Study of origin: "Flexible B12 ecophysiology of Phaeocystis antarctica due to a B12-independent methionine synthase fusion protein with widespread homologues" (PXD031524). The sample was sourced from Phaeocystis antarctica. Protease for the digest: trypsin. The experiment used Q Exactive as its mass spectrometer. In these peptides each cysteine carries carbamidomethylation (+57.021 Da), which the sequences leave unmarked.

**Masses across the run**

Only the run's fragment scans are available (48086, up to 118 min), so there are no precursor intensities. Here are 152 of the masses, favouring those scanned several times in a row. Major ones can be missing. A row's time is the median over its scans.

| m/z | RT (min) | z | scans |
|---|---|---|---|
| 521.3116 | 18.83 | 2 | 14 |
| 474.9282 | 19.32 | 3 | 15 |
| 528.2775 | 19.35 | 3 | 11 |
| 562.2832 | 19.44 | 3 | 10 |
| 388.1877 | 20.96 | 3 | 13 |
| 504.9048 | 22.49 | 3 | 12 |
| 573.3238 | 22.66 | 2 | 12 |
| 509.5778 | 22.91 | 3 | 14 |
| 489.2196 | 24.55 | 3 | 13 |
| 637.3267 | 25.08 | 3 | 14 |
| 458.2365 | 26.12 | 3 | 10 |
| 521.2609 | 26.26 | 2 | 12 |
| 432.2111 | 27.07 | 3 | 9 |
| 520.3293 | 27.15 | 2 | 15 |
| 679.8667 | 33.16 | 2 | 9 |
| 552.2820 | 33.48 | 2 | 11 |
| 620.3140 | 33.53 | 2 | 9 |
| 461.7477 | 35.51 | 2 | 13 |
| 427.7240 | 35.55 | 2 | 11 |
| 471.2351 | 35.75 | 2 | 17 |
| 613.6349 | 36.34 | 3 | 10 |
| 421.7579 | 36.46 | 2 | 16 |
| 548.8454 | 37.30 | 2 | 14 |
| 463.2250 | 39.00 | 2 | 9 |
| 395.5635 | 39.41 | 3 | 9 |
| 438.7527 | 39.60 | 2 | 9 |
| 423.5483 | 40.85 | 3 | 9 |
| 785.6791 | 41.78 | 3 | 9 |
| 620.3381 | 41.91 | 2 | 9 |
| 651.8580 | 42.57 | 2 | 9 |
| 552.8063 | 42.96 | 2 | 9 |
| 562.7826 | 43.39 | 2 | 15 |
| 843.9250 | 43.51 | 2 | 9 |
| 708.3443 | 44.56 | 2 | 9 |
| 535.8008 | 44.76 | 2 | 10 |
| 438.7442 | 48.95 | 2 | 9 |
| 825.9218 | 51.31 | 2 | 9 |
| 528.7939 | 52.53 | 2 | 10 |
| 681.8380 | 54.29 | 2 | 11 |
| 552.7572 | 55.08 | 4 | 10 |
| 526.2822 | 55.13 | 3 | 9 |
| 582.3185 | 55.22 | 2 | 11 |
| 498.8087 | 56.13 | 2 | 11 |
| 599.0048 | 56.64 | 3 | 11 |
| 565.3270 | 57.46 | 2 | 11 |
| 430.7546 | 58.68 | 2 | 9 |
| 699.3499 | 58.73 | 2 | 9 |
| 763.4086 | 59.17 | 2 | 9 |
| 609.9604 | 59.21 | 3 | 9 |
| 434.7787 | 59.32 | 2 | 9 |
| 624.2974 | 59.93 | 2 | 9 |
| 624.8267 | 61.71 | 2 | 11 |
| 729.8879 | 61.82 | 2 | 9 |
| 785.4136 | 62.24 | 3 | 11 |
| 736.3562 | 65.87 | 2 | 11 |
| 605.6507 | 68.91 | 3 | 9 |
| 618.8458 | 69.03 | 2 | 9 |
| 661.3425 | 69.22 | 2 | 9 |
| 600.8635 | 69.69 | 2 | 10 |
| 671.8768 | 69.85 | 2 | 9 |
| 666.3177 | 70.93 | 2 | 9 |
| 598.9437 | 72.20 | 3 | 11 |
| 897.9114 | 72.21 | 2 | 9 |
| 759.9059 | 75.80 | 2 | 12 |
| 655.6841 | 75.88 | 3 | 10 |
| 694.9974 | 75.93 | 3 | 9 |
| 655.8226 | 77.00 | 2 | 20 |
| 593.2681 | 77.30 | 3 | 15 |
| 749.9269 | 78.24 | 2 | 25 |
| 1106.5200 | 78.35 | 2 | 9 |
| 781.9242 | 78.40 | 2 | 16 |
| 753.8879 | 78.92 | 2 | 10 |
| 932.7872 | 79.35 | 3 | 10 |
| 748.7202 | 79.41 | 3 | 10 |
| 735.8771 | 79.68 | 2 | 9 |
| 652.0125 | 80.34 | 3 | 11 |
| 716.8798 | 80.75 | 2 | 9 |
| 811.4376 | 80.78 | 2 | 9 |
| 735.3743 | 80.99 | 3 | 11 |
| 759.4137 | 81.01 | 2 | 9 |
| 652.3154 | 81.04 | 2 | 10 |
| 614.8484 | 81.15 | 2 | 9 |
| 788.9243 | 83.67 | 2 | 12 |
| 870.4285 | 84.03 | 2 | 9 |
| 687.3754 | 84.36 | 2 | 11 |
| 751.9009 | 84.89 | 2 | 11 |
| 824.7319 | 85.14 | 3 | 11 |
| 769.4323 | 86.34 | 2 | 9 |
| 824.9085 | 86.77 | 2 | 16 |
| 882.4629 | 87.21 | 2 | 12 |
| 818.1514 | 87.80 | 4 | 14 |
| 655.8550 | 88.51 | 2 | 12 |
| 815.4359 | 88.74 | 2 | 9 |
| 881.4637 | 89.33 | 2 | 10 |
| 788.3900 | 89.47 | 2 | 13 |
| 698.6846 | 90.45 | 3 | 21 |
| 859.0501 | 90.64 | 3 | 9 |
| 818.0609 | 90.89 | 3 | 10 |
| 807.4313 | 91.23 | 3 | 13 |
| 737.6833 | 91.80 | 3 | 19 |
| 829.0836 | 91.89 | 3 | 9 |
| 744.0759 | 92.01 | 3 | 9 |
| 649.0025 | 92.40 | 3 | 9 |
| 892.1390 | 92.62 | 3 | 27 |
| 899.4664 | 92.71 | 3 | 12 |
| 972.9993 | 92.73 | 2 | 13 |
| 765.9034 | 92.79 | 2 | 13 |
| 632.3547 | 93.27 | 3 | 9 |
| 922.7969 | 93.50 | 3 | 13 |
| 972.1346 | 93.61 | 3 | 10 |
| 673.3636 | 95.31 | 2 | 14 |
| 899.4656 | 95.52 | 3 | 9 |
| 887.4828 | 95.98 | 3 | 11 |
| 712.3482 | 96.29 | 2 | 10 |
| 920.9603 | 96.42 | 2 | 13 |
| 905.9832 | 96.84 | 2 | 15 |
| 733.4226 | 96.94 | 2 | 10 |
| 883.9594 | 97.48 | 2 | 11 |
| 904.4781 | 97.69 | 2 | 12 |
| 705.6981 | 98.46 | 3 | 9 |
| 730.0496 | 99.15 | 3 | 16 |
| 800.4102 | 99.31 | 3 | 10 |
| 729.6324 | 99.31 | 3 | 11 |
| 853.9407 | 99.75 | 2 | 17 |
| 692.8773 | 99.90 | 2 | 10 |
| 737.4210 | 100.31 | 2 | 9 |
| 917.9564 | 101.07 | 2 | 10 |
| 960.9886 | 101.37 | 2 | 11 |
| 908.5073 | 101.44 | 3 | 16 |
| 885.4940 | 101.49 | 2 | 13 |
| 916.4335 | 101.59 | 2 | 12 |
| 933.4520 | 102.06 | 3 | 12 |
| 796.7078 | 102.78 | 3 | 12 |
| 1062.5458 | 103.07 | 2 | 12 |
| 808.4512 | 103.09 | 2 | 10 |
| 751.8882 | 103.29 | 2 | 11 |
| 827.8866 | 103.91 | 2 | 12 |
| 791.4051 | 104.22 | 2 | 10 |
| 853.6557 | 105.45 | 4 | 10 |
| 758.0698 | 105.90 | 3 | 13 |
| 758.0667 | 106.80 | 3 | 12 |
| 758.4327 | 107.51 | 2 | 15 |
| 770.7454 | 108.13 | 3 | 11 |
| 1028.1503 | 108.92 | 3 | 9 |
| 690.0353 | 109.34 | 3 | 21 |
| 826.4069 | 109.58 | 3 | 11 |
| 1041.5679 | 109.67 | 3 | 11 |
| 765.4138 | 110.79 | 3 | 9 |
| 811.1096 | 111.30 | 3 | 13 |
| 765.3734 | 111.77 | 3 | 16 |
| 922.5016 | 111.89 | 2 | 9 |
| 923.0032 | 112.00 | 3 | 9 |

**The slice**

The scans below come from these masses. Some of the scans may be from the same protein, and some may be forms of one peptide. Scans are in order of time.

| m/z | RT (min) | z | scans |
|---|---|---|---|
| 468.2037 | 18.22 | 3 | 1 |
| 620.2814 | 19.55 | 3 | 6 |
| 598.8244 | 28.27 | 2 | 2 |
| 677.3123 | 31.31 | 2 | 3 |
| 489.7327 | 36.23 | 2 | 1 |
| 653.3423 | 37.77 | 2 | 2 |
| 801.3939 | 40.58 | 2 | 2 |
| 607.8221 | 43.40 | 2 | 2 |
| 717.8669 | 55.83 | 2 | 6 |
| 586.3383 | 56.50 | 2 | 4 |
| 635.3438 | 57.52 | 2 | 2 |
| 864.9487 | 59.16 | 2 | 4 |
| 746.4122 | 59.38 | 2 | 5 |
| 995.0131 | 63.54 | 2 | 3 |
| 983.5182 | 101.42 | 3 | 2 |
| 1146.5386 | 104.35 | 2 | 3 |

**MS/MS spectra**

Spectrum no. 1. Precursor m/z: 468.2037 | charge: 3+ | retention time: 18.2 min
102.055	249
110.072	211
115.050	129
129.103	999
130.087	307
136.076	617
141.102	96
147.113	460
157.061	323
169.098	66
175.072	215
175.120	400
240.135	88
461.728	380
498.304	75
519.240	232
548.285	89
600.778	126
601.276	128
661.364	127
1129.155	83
Matches: no peptide assigned

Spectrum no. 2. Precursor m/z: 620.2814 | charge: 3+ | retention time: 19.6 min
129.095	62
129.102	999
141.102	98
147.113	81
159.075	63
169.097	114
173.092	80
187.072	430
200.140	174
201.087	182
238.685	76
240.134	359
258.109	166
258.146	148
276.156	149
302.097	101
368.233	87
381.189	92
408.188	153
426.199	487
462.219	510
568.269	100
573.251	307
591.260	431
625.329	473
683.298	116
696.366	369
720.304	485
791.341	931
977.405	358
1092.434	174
Matches:
#1 AKPAAADAADGEAEEGEEK (prob. 99%)
Protein: PSP proline-rich domain-containing protein (PANT1444_LOCUS15632, A0A7S0F4P0)
Ion assignments:
mz,ion
129.10,y1-H2O
141.10,internal PA-CO
147.11,y1
159.08,internal AD-CO
169.10,internal PA
173.09,internal EA-CO
187.07,internal AD
200.14,b2
201.09,internal EA
240.13,internal PAA
258.11,internal AAD
258.15,y2-H2O
276.16,y2
302.10,internal DGE
368.23,b4
426.20,internal PAAAD
462.22,y4
573.25,y5-H2O
591.26,y5
625.33,b7
696.37,b8
720.30,y6
791.34,y7
977.41,y9
1092.43,y10

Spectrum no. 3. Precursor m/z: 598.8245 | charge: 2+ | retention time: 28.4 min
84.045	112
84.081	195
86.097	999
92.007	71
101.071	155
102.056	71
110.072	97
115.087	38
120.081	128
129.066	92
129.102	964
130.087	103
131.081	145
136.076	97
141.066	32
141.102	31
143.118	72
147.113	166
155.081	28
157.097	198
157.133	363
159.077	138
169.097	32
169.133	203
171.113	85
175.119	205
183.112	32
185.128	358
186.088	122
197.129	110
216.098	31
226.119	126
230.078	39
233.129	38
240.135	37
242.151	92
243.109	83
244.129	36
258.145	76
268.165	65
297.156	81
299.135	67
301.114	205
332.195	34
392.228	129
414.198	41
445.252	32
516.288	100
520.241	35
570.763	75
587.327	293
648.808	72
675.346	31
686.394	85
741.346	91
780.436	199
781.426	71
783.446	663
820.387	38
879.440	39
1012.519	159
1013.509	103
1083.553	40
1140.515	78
Matches:
#1 IAGGDPVAAAQAR (prob. 99%)
Protein: valine--tRNA ligase (PANT1444_LOCUS8774, A0A7S0HG63)
Ion assignments:
mz,ion
84.05,Imm-Q-NH3
86.10,Imm-L/I
101.07,Imm-Q
129.07,internal AG
143.12,internal VA-CO
157.13,a2
169.13,internal PV-CO
171.11,internal VA
175.12,y1
185.13,b2
186.09,internal AGG
197.13,internal PV
230.08,internal GGD
242.15,b3
268.17,internal PVA
301.11,internal AGGD
392.23,y8(2+)
414.20,b5
445.25,y4
516.29,y5
587.33,y6
686.39,y7
783.45,y8
1012.52,y11
1083.55,y12

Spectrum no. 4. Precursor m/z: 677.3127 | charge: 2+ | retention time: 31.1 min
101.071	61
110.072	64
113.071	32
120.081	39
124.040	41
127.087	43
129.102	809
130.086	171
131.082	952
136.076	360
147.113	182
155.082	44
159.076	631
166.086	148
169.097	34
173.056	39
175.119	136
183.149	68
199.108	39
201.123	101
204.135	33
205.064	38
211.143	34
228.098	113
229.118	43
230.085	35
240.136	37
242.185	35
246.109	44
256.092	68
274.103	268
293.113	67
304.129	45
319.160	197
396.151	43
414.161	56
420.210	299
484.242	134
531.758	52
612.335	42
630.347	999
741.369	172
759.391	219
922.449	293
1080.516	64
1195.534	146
Matches:
#1 SADGTYEPLTGDK (prob. 99%)
Protein: Uncharacterized protein (PANT1444_LOCUS1961, A0A7S0E144)
Ion assignments:
mz,ion
129.10,y1-H2O
130.09,y1-NH3
131.08,a2
136.08,Imm-Y
147.11,y1
159.08,b2
173.06,internal DG
183.15,internal PL-CO
211.14,internal PL
246.11,a3
256.09,b3-H2O
274.10,b3
293.11,internal YE
319.16,y3
414.16,b5-H2O
420.21,y4
484.24,internal PLTGD
531.76,y10-H2O(2+)
612.34,y6-H2O
630.35,y6
741.37,y7-H2O
759.39,y7
922.45,y8
1080.52,y10
1195.53,y11

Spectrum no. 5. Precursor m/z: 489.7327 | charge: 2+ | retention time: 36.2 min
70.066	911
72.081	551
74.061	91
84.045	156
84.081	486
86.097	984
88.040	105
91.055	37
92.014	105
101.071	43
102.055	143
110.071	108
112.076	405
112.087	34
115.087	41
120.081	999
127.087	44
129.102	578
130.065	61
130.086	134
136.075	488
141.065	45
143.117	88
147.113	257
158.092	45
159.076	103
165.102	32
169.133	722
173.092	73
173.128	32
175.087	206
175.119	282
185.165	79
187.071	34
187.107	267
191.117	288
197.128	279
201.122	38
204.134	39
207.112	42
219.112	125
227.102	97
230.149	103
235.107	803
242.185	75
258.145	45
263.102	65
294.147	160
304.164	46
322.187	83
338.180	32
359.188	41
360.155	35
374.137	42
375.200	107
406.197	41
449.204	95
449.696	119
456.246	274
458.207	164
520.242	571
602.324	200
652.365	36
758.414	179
Matches:
#1 DFPVPEM[Oxidation]K (prob. 98%)
Protein: 4-hydroxy-4-methyl-2-oxoglutarate aldolase (PANT1444_LOCUS11995, A0A7S0EUQ9)
Ion assignments:
mz,ion
70.07,Imm-P
72.08,Imm-V
84.05,Imm-E-H2O
84.08,Imm-K-NH3
88.04,a1
102.06,Imm-E
120.08,Imm-F
129.10,y1-H2O
130.09,y1-NH3
147.11,y1
230.15,y2-CH4SO
235.11,a2
263.10,b2
294.15,y2
360.16,b3
374.14,internal PEM[Oxidation]
456.25,y4-CH4SO
520.24,y4
652.37,y6-CH4SO

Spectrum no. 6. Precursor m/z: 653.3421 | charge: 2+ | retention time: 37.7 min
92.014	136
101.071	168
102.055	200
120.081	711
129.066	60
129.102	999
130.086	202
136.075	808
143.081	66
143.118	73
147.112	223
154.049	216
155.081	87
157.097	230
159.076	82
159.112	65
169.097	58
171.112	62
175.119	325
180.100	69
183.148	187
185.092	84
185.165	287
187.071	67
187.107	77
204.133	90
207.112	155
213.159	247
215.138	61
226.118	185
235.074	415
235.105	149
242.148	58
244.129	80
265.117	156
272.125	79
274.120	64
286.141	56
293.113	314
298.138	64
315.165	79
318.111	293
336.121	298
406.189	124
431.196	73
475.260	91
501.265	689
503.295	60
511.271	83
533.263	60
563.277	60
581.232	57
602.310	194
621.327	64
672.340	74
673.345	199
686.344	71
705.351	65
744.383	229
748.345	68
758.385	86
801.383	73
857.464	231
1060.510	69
Matches:
#1 SM[Oxidation]TLLAATPAEGK (prob. 99%)
Protein: Uncharacterized protein (PANT1444_LOCUS11138, A0A7S0ENI5)
Ion assignments:
mz,ion
102.06,Imm-E
129.10,y1-H2O
130.09,y1-NH3
147.11,y1
187.11,y2-NH3
204.13,y2
226.12,internal AAT-H2O
235.07,b2
244.13,internal AAT
272.13,b3-CH4SO
298.14,internal PAE
315.17,y3-H2O
318.11,b3-H2O
336.12,b3
431.20,b4-H2O
475.26,internal M[Oxidation]TLL
501.27,y5
602.31,y6
673.35,y7
686.34,b7-H2O
744.38,y8
857.46,y9

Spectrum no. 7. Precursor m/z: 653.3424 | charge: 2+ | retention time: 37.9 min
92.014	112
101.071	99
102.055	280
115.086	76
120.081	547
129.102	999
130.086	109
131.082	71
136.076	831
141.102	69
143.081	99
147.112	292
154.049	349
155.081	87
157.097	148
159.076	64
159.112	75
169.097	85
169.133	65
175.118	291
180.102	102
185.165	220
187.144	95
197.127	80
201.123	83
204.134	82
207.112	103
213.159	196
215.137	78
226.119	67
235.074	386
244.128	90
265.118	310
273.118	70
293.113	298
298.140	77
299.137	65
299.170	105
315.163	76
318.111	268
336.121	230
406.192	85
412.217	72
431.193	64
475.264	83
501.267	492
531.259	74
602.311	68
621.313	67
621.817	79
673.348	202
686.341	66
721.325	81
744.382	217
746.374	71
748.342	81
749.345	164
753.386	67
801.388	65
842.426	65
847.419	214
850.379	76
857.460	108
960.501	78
Same precursor as scan 6 and at about the same time. Recurring here: that scan's b3, y1, y2, y5, y6, y7, y8 and y9.
Matches:
#1 SM[Oxidation]TLLAATPAEGK (prob. 99%)
Protein: Uncharacterized protein (PANT1444_LOCUS11138, A0A7S0ENI5)
Ion assignments:
mz,ion
102.06,Imm-E
129.10,y1-H2O
130.09,y1-NH3
147.11,y1
204.13,y2
226.12,internal AAT-H2O
235.07,b2
244.13,internal AAT
298.14,internal PAE
315.16,y3-H2O
318.11,b3-H2O
336.12,b3
431.19,b4-H2O
501.27,y5
602.31,y6
673.35,y7
686.34,b7-H2O
744.38,y8
857.46,y9

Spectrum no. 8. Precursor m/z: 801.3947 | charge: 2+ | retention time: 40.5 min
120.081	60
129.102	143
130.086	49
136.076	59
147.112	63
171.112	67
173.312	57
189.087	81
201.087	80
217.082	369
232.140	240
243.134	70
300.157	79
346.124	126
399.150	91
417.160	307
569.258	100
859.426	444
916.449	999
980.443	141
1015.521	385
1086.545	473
Matches:
#1 SEEAVAVGPALSSGDGR (prob. 99%)
Protein: FAD-binding domain-containing protein (PANT1444_LOCUS3280, A0A7S0E4L7)
Ion assignments:
mz,ion
171.11,internal AV
189.09,a2
201.09,internal EA
217.08,b2
232.14,y2
300.16,internal EAV
346.12,b3
399.15,b4-H2O
417.16,b4
569.26,b6-H2O
859.43,y9
916.45,y10
1015.52,y11
1086.55,y12

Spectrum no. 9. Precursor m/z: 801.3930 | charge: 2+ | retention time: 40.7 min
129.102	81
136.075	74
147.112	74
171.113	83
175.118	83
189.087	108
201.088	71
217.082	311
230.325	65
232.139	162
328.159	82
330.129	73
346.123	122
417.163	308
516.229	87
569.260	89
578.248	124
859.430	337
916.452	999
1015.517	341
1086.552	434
The same precursor as scan 8 and at about the same time. The peaks in common include that scan's b2, b3, b4, y2, y9, y10, y11 and y12.
Matches:
#1 SEEAVAVGPALSSGDGR (prob. 99%)
Protein: FAD-binding domain-containing protein (PANT1444_LOCUS3280, A0A7S0E4L7)
Ion assignments:
mz,ion
171.11,internal AV
175.12,y1
189.09,a2
201.09,internal EA
217.08,b2
232.14,y2
330.13,internal EEA
346.12,b3
417.16,b4
516.23,b5
569.26,b6-H2O
578.25,y6
859.43,y9
916.45,y10
1015.52,y11
1086.55,y12

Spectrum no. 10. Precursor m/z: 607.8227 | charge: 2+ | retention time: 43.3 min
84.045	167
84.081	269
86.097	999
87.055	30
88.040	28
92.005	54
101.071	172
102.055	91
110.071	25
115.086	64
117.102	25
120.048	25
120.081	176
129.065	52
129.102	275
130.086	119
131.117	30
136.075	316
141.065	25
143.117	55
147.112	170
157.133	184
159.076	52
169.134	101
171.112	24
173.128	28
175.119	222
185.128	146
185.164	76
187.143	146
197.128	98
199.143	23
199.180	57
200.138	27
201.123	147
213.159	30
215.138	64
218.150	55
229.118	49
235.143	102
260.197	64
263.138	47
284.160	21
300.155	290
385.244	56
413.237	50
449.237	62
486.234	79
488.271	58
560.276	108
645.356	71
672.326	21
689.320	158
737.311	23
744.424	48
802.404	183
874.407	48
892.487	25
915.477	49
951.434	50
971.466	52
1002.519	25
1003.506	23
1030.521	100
Matches:
#1 IADIIEANAER (prob. 99%)
Protein: Aldehyde dehydrogenase domain-containing protein (PANT1444_LOCUS3514, A0A6T7PQX6)
Ion assignments:
mz,ion
84.05,Imm-E-H2O
86.10,Imm-L/I
87.06,Imm-N
88.04,Imm-D
102.06,Imm-E
157.13,a2
175.12,y1
185.13,b2
300.16,b3
385.24,a4
413.24,b4
560.28,y5
689.32,y6
802.40,y7
1030.52,y9

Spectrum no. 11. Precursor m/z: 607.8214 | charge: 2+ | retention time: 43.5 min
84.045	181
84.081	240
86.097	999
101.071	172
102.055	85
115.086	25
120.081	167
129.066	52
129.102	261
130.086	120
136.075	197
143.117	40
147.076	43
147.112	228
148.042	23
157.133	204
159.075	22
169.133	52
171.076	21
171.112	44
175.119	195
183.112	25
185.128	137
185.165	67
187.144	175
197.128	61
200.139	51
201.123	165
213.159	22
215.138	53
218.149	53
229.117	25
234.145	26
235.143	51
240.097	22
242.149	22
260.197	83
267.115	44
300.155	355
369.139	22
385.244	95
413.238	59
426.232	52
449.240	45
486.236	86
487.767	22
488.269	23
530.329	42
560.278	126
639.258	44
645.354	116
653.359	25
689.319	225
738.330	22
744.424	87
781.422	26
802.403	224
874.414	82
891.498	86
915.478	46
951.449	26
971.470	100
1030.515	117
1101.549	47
Same precursor as scan 10 and at about the same time. Recurring here: that scan's b2, b3, b4, y1, y5, y6, y7 and y9.
Matches:
#1 IADIIEANAER (prob. 99%)
Protein: Aldehyde dehydrogenase domain-containing protein (PANT1444_LOCUS3514, A0A6T7PQX6)
Ion assignments:
mz,ion
84.05,Imm-E-H2O
86.10,Imm-L/I
102.06,Imm-E
157.13,a2
175.12,y1
185.13,b2
201.12,internal DI-CO
229.12,internal DI
300.16,b3
385.24,a4
413.24,b4
449.24,y8-H2O(2+)
560.28,y5
689.32,y6
802.40,y7
915.48,y8
1030.52,y9
1101.55,y10

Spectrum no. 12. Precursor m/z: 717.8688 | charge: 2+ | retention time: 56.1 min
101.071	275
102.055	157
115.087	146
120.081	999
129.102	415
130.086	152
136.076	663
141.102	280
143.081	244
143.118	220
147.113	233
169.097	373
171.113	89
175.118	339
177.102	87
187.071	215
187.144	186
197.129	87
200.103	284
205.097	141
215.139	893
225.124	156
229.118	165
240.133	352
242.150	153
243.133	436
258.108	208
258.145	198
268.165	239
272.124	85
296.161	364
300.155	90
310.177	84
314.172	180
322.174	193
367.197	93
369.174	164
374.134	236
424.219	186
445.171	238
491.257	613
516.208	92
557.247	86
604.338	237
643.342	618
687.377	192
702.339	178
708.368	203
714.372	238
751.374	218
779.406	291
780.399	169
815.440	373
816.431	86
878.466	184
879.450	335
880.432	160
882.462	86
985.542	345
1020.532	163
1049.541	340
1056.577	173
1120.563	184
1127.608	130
Matches:
#1 ADVEAAVAAANAAYK (prob. 90%)
Protein: Aldehyde dehydrogenase domain-containing protein (PANT1444_LOCUS3514, A0A6T7PQX6)
Ion assignments:
mz,ion
102.06,Imm-E
129.10,y1-H2O
130.09,y1-NH3
136.08,Imm-Y
147.11,y1
187.07,b2
258.15,a3
310.18,y2
557.25,b6
708.37,y7
779.41,y8
780.40,b9-H2O
878.47,y9
1020.53,y11
Apparently also in the isolation window: ELAAGLQM[Oxidation]LGSATR/2 at m/z 717.38, with y1 175.12, b2 243.13, b3 314.17, y5 491.26, y6 604.34, y7 751.37, y10 1049.54

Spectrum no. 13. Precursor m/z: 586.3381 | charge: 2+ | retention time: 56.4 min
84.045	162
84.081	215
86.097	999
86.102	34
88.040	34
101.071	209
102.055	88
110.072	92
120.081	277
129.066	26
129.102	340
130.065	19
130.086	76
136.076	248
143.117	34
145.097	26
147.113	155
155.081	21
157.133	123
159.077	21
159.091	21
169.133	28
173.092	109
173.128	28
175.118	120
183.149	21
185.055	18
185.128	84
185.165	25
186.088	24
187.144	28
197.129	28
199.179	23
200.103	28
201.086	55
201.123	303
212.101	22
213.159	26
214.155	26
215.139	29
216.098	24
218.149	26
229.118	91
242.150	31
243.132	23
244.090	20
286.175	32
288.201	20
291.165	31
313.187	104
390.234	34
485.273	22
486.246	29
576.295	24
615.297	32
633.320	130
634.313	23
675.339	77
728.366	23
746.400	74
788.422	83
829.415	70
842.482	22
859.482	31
Matches:
#1 AIQILGGEVGSK (prob. 99%)
Protein: fumarate hydratase (PANT1444_LOCUS7463, A0A7S0HHY4)
Ion assignments:
mz,ion
84.05,Imm-E-H2O
84.08,Imm-K-NH3
86.10,Imm-L/I
101.07,Imm-Q
102.06,Imm-E
129.10,y1-H2O
130.09,y1-NH3
147.11,y1
157.13,a2
185.13,b2
244.09,internal GGE
291.17,y3
313.19,b3
390.23,y4
485.27,y10-H2O(2+)
576.30,y6
633.32,y7
746.40,y8
859.48,y9

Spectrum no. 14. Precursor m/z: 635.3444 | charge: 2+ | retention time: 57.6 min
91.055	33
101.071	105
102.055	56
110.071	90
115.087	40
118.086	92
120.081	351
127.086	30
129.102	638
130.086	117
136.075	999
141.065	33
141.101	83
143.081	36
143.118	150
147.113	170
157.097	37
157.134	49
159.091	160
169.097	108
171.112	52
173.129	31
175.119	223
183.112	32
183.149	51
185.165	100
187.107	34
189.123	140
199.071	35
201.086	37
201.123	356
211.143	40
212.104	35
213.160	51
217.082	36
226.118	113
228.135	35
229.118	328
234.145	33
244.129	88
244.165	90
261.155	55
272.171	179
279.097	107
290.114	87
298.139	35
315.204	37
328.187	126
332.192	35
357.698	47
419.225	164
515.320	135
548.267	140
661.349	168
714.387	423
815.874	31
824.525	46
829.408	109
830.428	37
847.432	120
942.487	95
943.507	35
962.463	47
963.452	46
Matches:
#1 DLVLDPNSIQR (prob. 95%)
Protein: Phosphatase PP2A regulatory subunit A/Splicing factor 3B subunit 1-like HEAT repeat domain-containing protein (PANT1444_LOCUS19572, A0A7S0I228)
Ion assignments:
mz,ion
101.07,Imm-Q
175.12,y1
201.12,a2
229.12,b2
328.19,b3
357.70,y6(2+)
714.39,y6
829.41,y7
942.49,y8
Apparently also in the isolation window: GSYDWLESANK/2 at m/z 635.29, with y1 147.11, y2 261.16, y3 332.19, y4 419.23, y5 548.27, y6 661.35, y7 847.43

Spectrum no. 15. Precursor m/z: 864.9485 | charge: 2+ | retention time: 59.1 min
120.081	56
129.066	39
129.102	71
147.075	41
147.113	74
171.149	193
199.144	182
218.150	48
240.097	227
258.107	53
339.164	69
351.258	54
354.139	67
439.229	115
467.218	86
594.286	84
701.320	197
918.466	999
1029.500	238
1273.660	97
Matches:
#1 VVEQGGLQPGGLNFDAK (prob. 90%)
Protein: Xylose isomerase (PANT1444_LOCUS14237, A0A7S0HR57)
Ion assignments:
mz,ion
120.08,Imm-F
129.10,y1-H2O
147.11,y1
171.15,a2
199.14,b2
218.15,y2
240.10,internal EQ-H2O
258.11,internal EQ
439.23,internal PGGLN
594.29,y5
918.47,y9
1029.50,y10-NH3
1273.66,y13

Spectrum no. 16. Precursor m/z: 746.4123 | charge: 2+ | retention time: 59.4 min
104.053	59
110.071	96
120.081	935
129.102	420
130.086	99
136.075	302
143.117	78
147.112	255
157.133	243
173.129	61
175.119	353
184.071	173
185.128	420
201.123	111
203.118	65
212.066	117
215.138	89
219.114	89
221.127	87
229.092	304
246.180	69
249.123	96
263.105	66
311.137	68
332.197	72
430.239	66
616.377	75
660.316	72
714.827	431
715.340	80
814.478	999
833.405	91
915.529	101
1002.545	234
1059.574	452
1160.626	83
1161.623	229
Matches:
#1 IAFTGSTPTGTAVLR (prob. 99%)
Protein: Aldehyde dehydrogenase domain-containing protein (PANT1444_LOCUS3514, A0A6T7PQX6)
Ion assignments:
mz,ion
120.08,Imm-F
157.13,a2
175.12,y1
185.13,b2
219.11,internal AF
221.13,internal FT-CO
249.12,internal FT
332.20,b3
616.38,y6
814.48,y8
915.53,y9
1059.57,y11
1160.63,y12

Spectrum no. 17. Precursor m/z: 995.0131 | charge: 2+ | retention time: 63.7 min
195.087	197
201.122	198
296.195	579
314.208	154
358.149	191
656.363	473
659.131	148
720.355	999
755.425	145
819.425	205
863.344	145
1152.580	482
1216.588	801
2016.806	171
Matches:
#1 LSLVTGTTPGQDVPLSM[Oxidation]EK (prob. 90%)
Protein: valine--tRNA ligase (PANT1444_LOCUS8774, A0A7S0HG63)
Ion assignments:
mz,ion
201.12,b2
296.20,b3-H2O
314.21,b3
656.36,y6-CH4SO
720.36,y6
755.43,b8-H2O
819.43,y7
1152.58,b12-H2O
1216.59,y11

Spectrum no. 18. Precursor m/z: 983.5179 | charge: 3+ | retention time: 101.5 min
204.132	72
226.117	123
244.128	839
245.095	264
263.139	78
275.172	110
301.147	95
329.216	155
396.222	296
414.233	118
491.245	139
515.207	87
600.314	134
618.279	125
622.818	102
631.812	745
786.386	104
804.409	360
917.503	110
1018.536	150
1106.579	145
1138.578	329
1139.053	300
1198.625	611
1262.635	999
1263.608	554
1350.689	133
Matches:
#1 TAAIGLLDSKPQTFGSVPM[Oxidation]TIEAISEAGK (prob. 90%)
Protein: Uncharacterized protein (PANT1444_LOCUS19999, A0A7S0NEY2)
Ion assignments:
mz,ion
204.13,y2
226.12,b3-H2O
244.13,b3
245.10,internal PM[Oxidation]
275.17,y3
396.22,b5-H2O
414.23,b5
491.25,y5
622.82,y12-H2O(2+)
631.81,y12(2+)
786.39,y8-H2O
804.41,y8
917.50,y9
1018.54,y10
1198.63,y12-CH4SO
1262.64,y12

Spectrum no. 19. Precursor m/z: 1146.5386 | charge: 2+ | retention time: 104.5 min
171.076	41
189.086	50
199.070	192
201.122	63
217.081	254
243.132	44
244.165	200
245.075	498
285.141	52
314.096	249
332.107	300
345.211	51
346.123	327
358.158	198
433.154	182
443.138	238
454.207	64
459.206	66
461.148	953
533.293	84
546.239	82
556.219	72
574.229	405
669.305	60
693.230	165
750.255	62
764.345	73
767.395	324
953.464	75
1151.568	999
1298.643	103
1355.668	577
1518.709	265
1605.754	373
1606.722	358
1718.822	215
Matches:
#1 DTDEILSYGFPTWSFSTTPK (prob. 99%)
Protein: 4-hydroxy-4-methyl-2-oxoglutarate aldolase (PANT1444_LOCUS11995, A0A7S0EUQ9)
Ion assignments:
mz,ion
189.09,a2
199.07,b2-H2O
201.12,internal LS
217.08,b2
243.13,internal EI
244.17,y2
245.08,internal DE
314.10,b3-H2O
332.11,b3
345.21,y3
346.12,internal TDE
358.16,internal DEI
433.15,a4
443.14,b4-H2O
459.21,internal TDEI
461.15,b4
533.29,y5
546.24,a5
556.22,b5-H2O
574.23,b5
669.31,b6-H2O
767.40,y7
953.46,y8
1151.57,y10
1298.64,y11
1355.67,y12
1518.71,y13
1605.75,y14
1718.82,y15

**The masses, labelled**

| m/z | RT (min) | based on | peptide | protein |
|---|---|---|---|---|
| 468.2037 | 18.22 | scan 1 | not assigned | - |
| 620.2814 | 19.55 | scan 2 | AKPAAADAADGEAEEGEEK | PSP proline-rich domain-containing protein (A0A7S0F4P0) |
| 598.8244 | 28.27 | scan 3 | IAGGDPVAAAQAR | valine--tRNA ligase (A0A7S0HG63) |
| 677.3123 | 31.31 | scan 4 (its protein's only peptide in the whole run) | SADGTYEPLTGDK | Uncharacterized protein (A0A7S0E144) (rests on one peptide) |
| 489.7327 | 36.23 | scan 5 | DFPVPEM[Oxidation]K | 4-hydroxy-4-methyl-2-oxoglutarate aldolase (A0A7S0EUQ9) |
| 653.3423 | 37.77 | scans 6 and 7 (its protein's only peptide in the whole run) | SM[Oxidation]TLLAATPAEGK | Uncharacterized protein (A0A7S0ENI5) (rests on one peptide) |
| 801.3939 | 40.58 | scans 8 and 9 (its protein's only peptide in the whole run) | SEEAVAVGPALSSGDGR | FAD-binding domain-containing protein (A0A7S0E4L7) (rests on one peptide) |
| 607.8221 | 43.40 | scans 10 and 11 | IADIIEANAER | Aldehyde dehydrogenase domain-containing protein (A0A6T7PQX6) |
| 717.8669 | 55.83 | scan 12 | ADVEAAVAAANAAYK | Aldehyde dehydrogenase domain-containing protein (A0A6T7PQX6) |
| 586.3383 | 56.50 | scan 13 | AIQILGGEVGSK | fumarate hydratase (A0A7S0HHY4) |
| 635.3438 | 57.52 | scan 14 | DLVLDPNSIQR | Phosphatase PP2A regulatory subunit A/Splicing factor 3B subunit 1-like HEAT repeat domain-containing protein (A0A7S0I228) |
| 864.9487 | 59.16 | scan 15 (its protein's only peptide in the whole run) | VVEQGGLQPGGLNFDAK | Xylose isomerase (A0A7S0HR57) (rests on one peptide) |
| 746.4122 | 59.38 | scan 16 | IAFTGSTPTGTAVLR | Aldehyde dehydrogenase domain-containing protein (A0A6T7PQX6) |
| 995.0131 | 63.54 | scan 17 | LSLVTGTTPGQDVPLSM[Oxidation]EK | valine--tRNA ligase (A0A7S0HG63) |
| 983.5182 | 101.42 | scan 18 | TAAIGLLDSKPQTFGSVPM[Oxidation]TIEAISEAGK | Uncharacterized protein (A0A7S0NEY2) |
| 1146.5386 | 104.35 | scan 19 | DTDEILSYGFPTWSFSTTPK | 4-hydroxy-4-methyl-2-oxoglutarate aldolase (A0A7S0EUQ9) |

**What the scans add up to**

- Scans 3 and 17: 2 peptides of valine--tRNA ligase (PANT1444_LOCUS8774, A0A7S0HG63). These scans cover residues 679-697 and 798-810 of its 828 residues.
- Scans 5 and 19: 2 peptides of 4-hydroxy-4-methyl-2-oxoglutarate aldolase (PANT1444_LOCUS11995, A0A7S0EUQ9). These scans cover residues 156-175 and 314-321 of its 341 residues.
- Scans 10, 11, 12 and 16: 3 peptides of Aldehyde dehydrogenase domain-containing protein (PANT1444_LOCUS3514, A0A6T7PQX6). These scans cover residues 89-103, 121-131 and 270-284 of its 537 residues.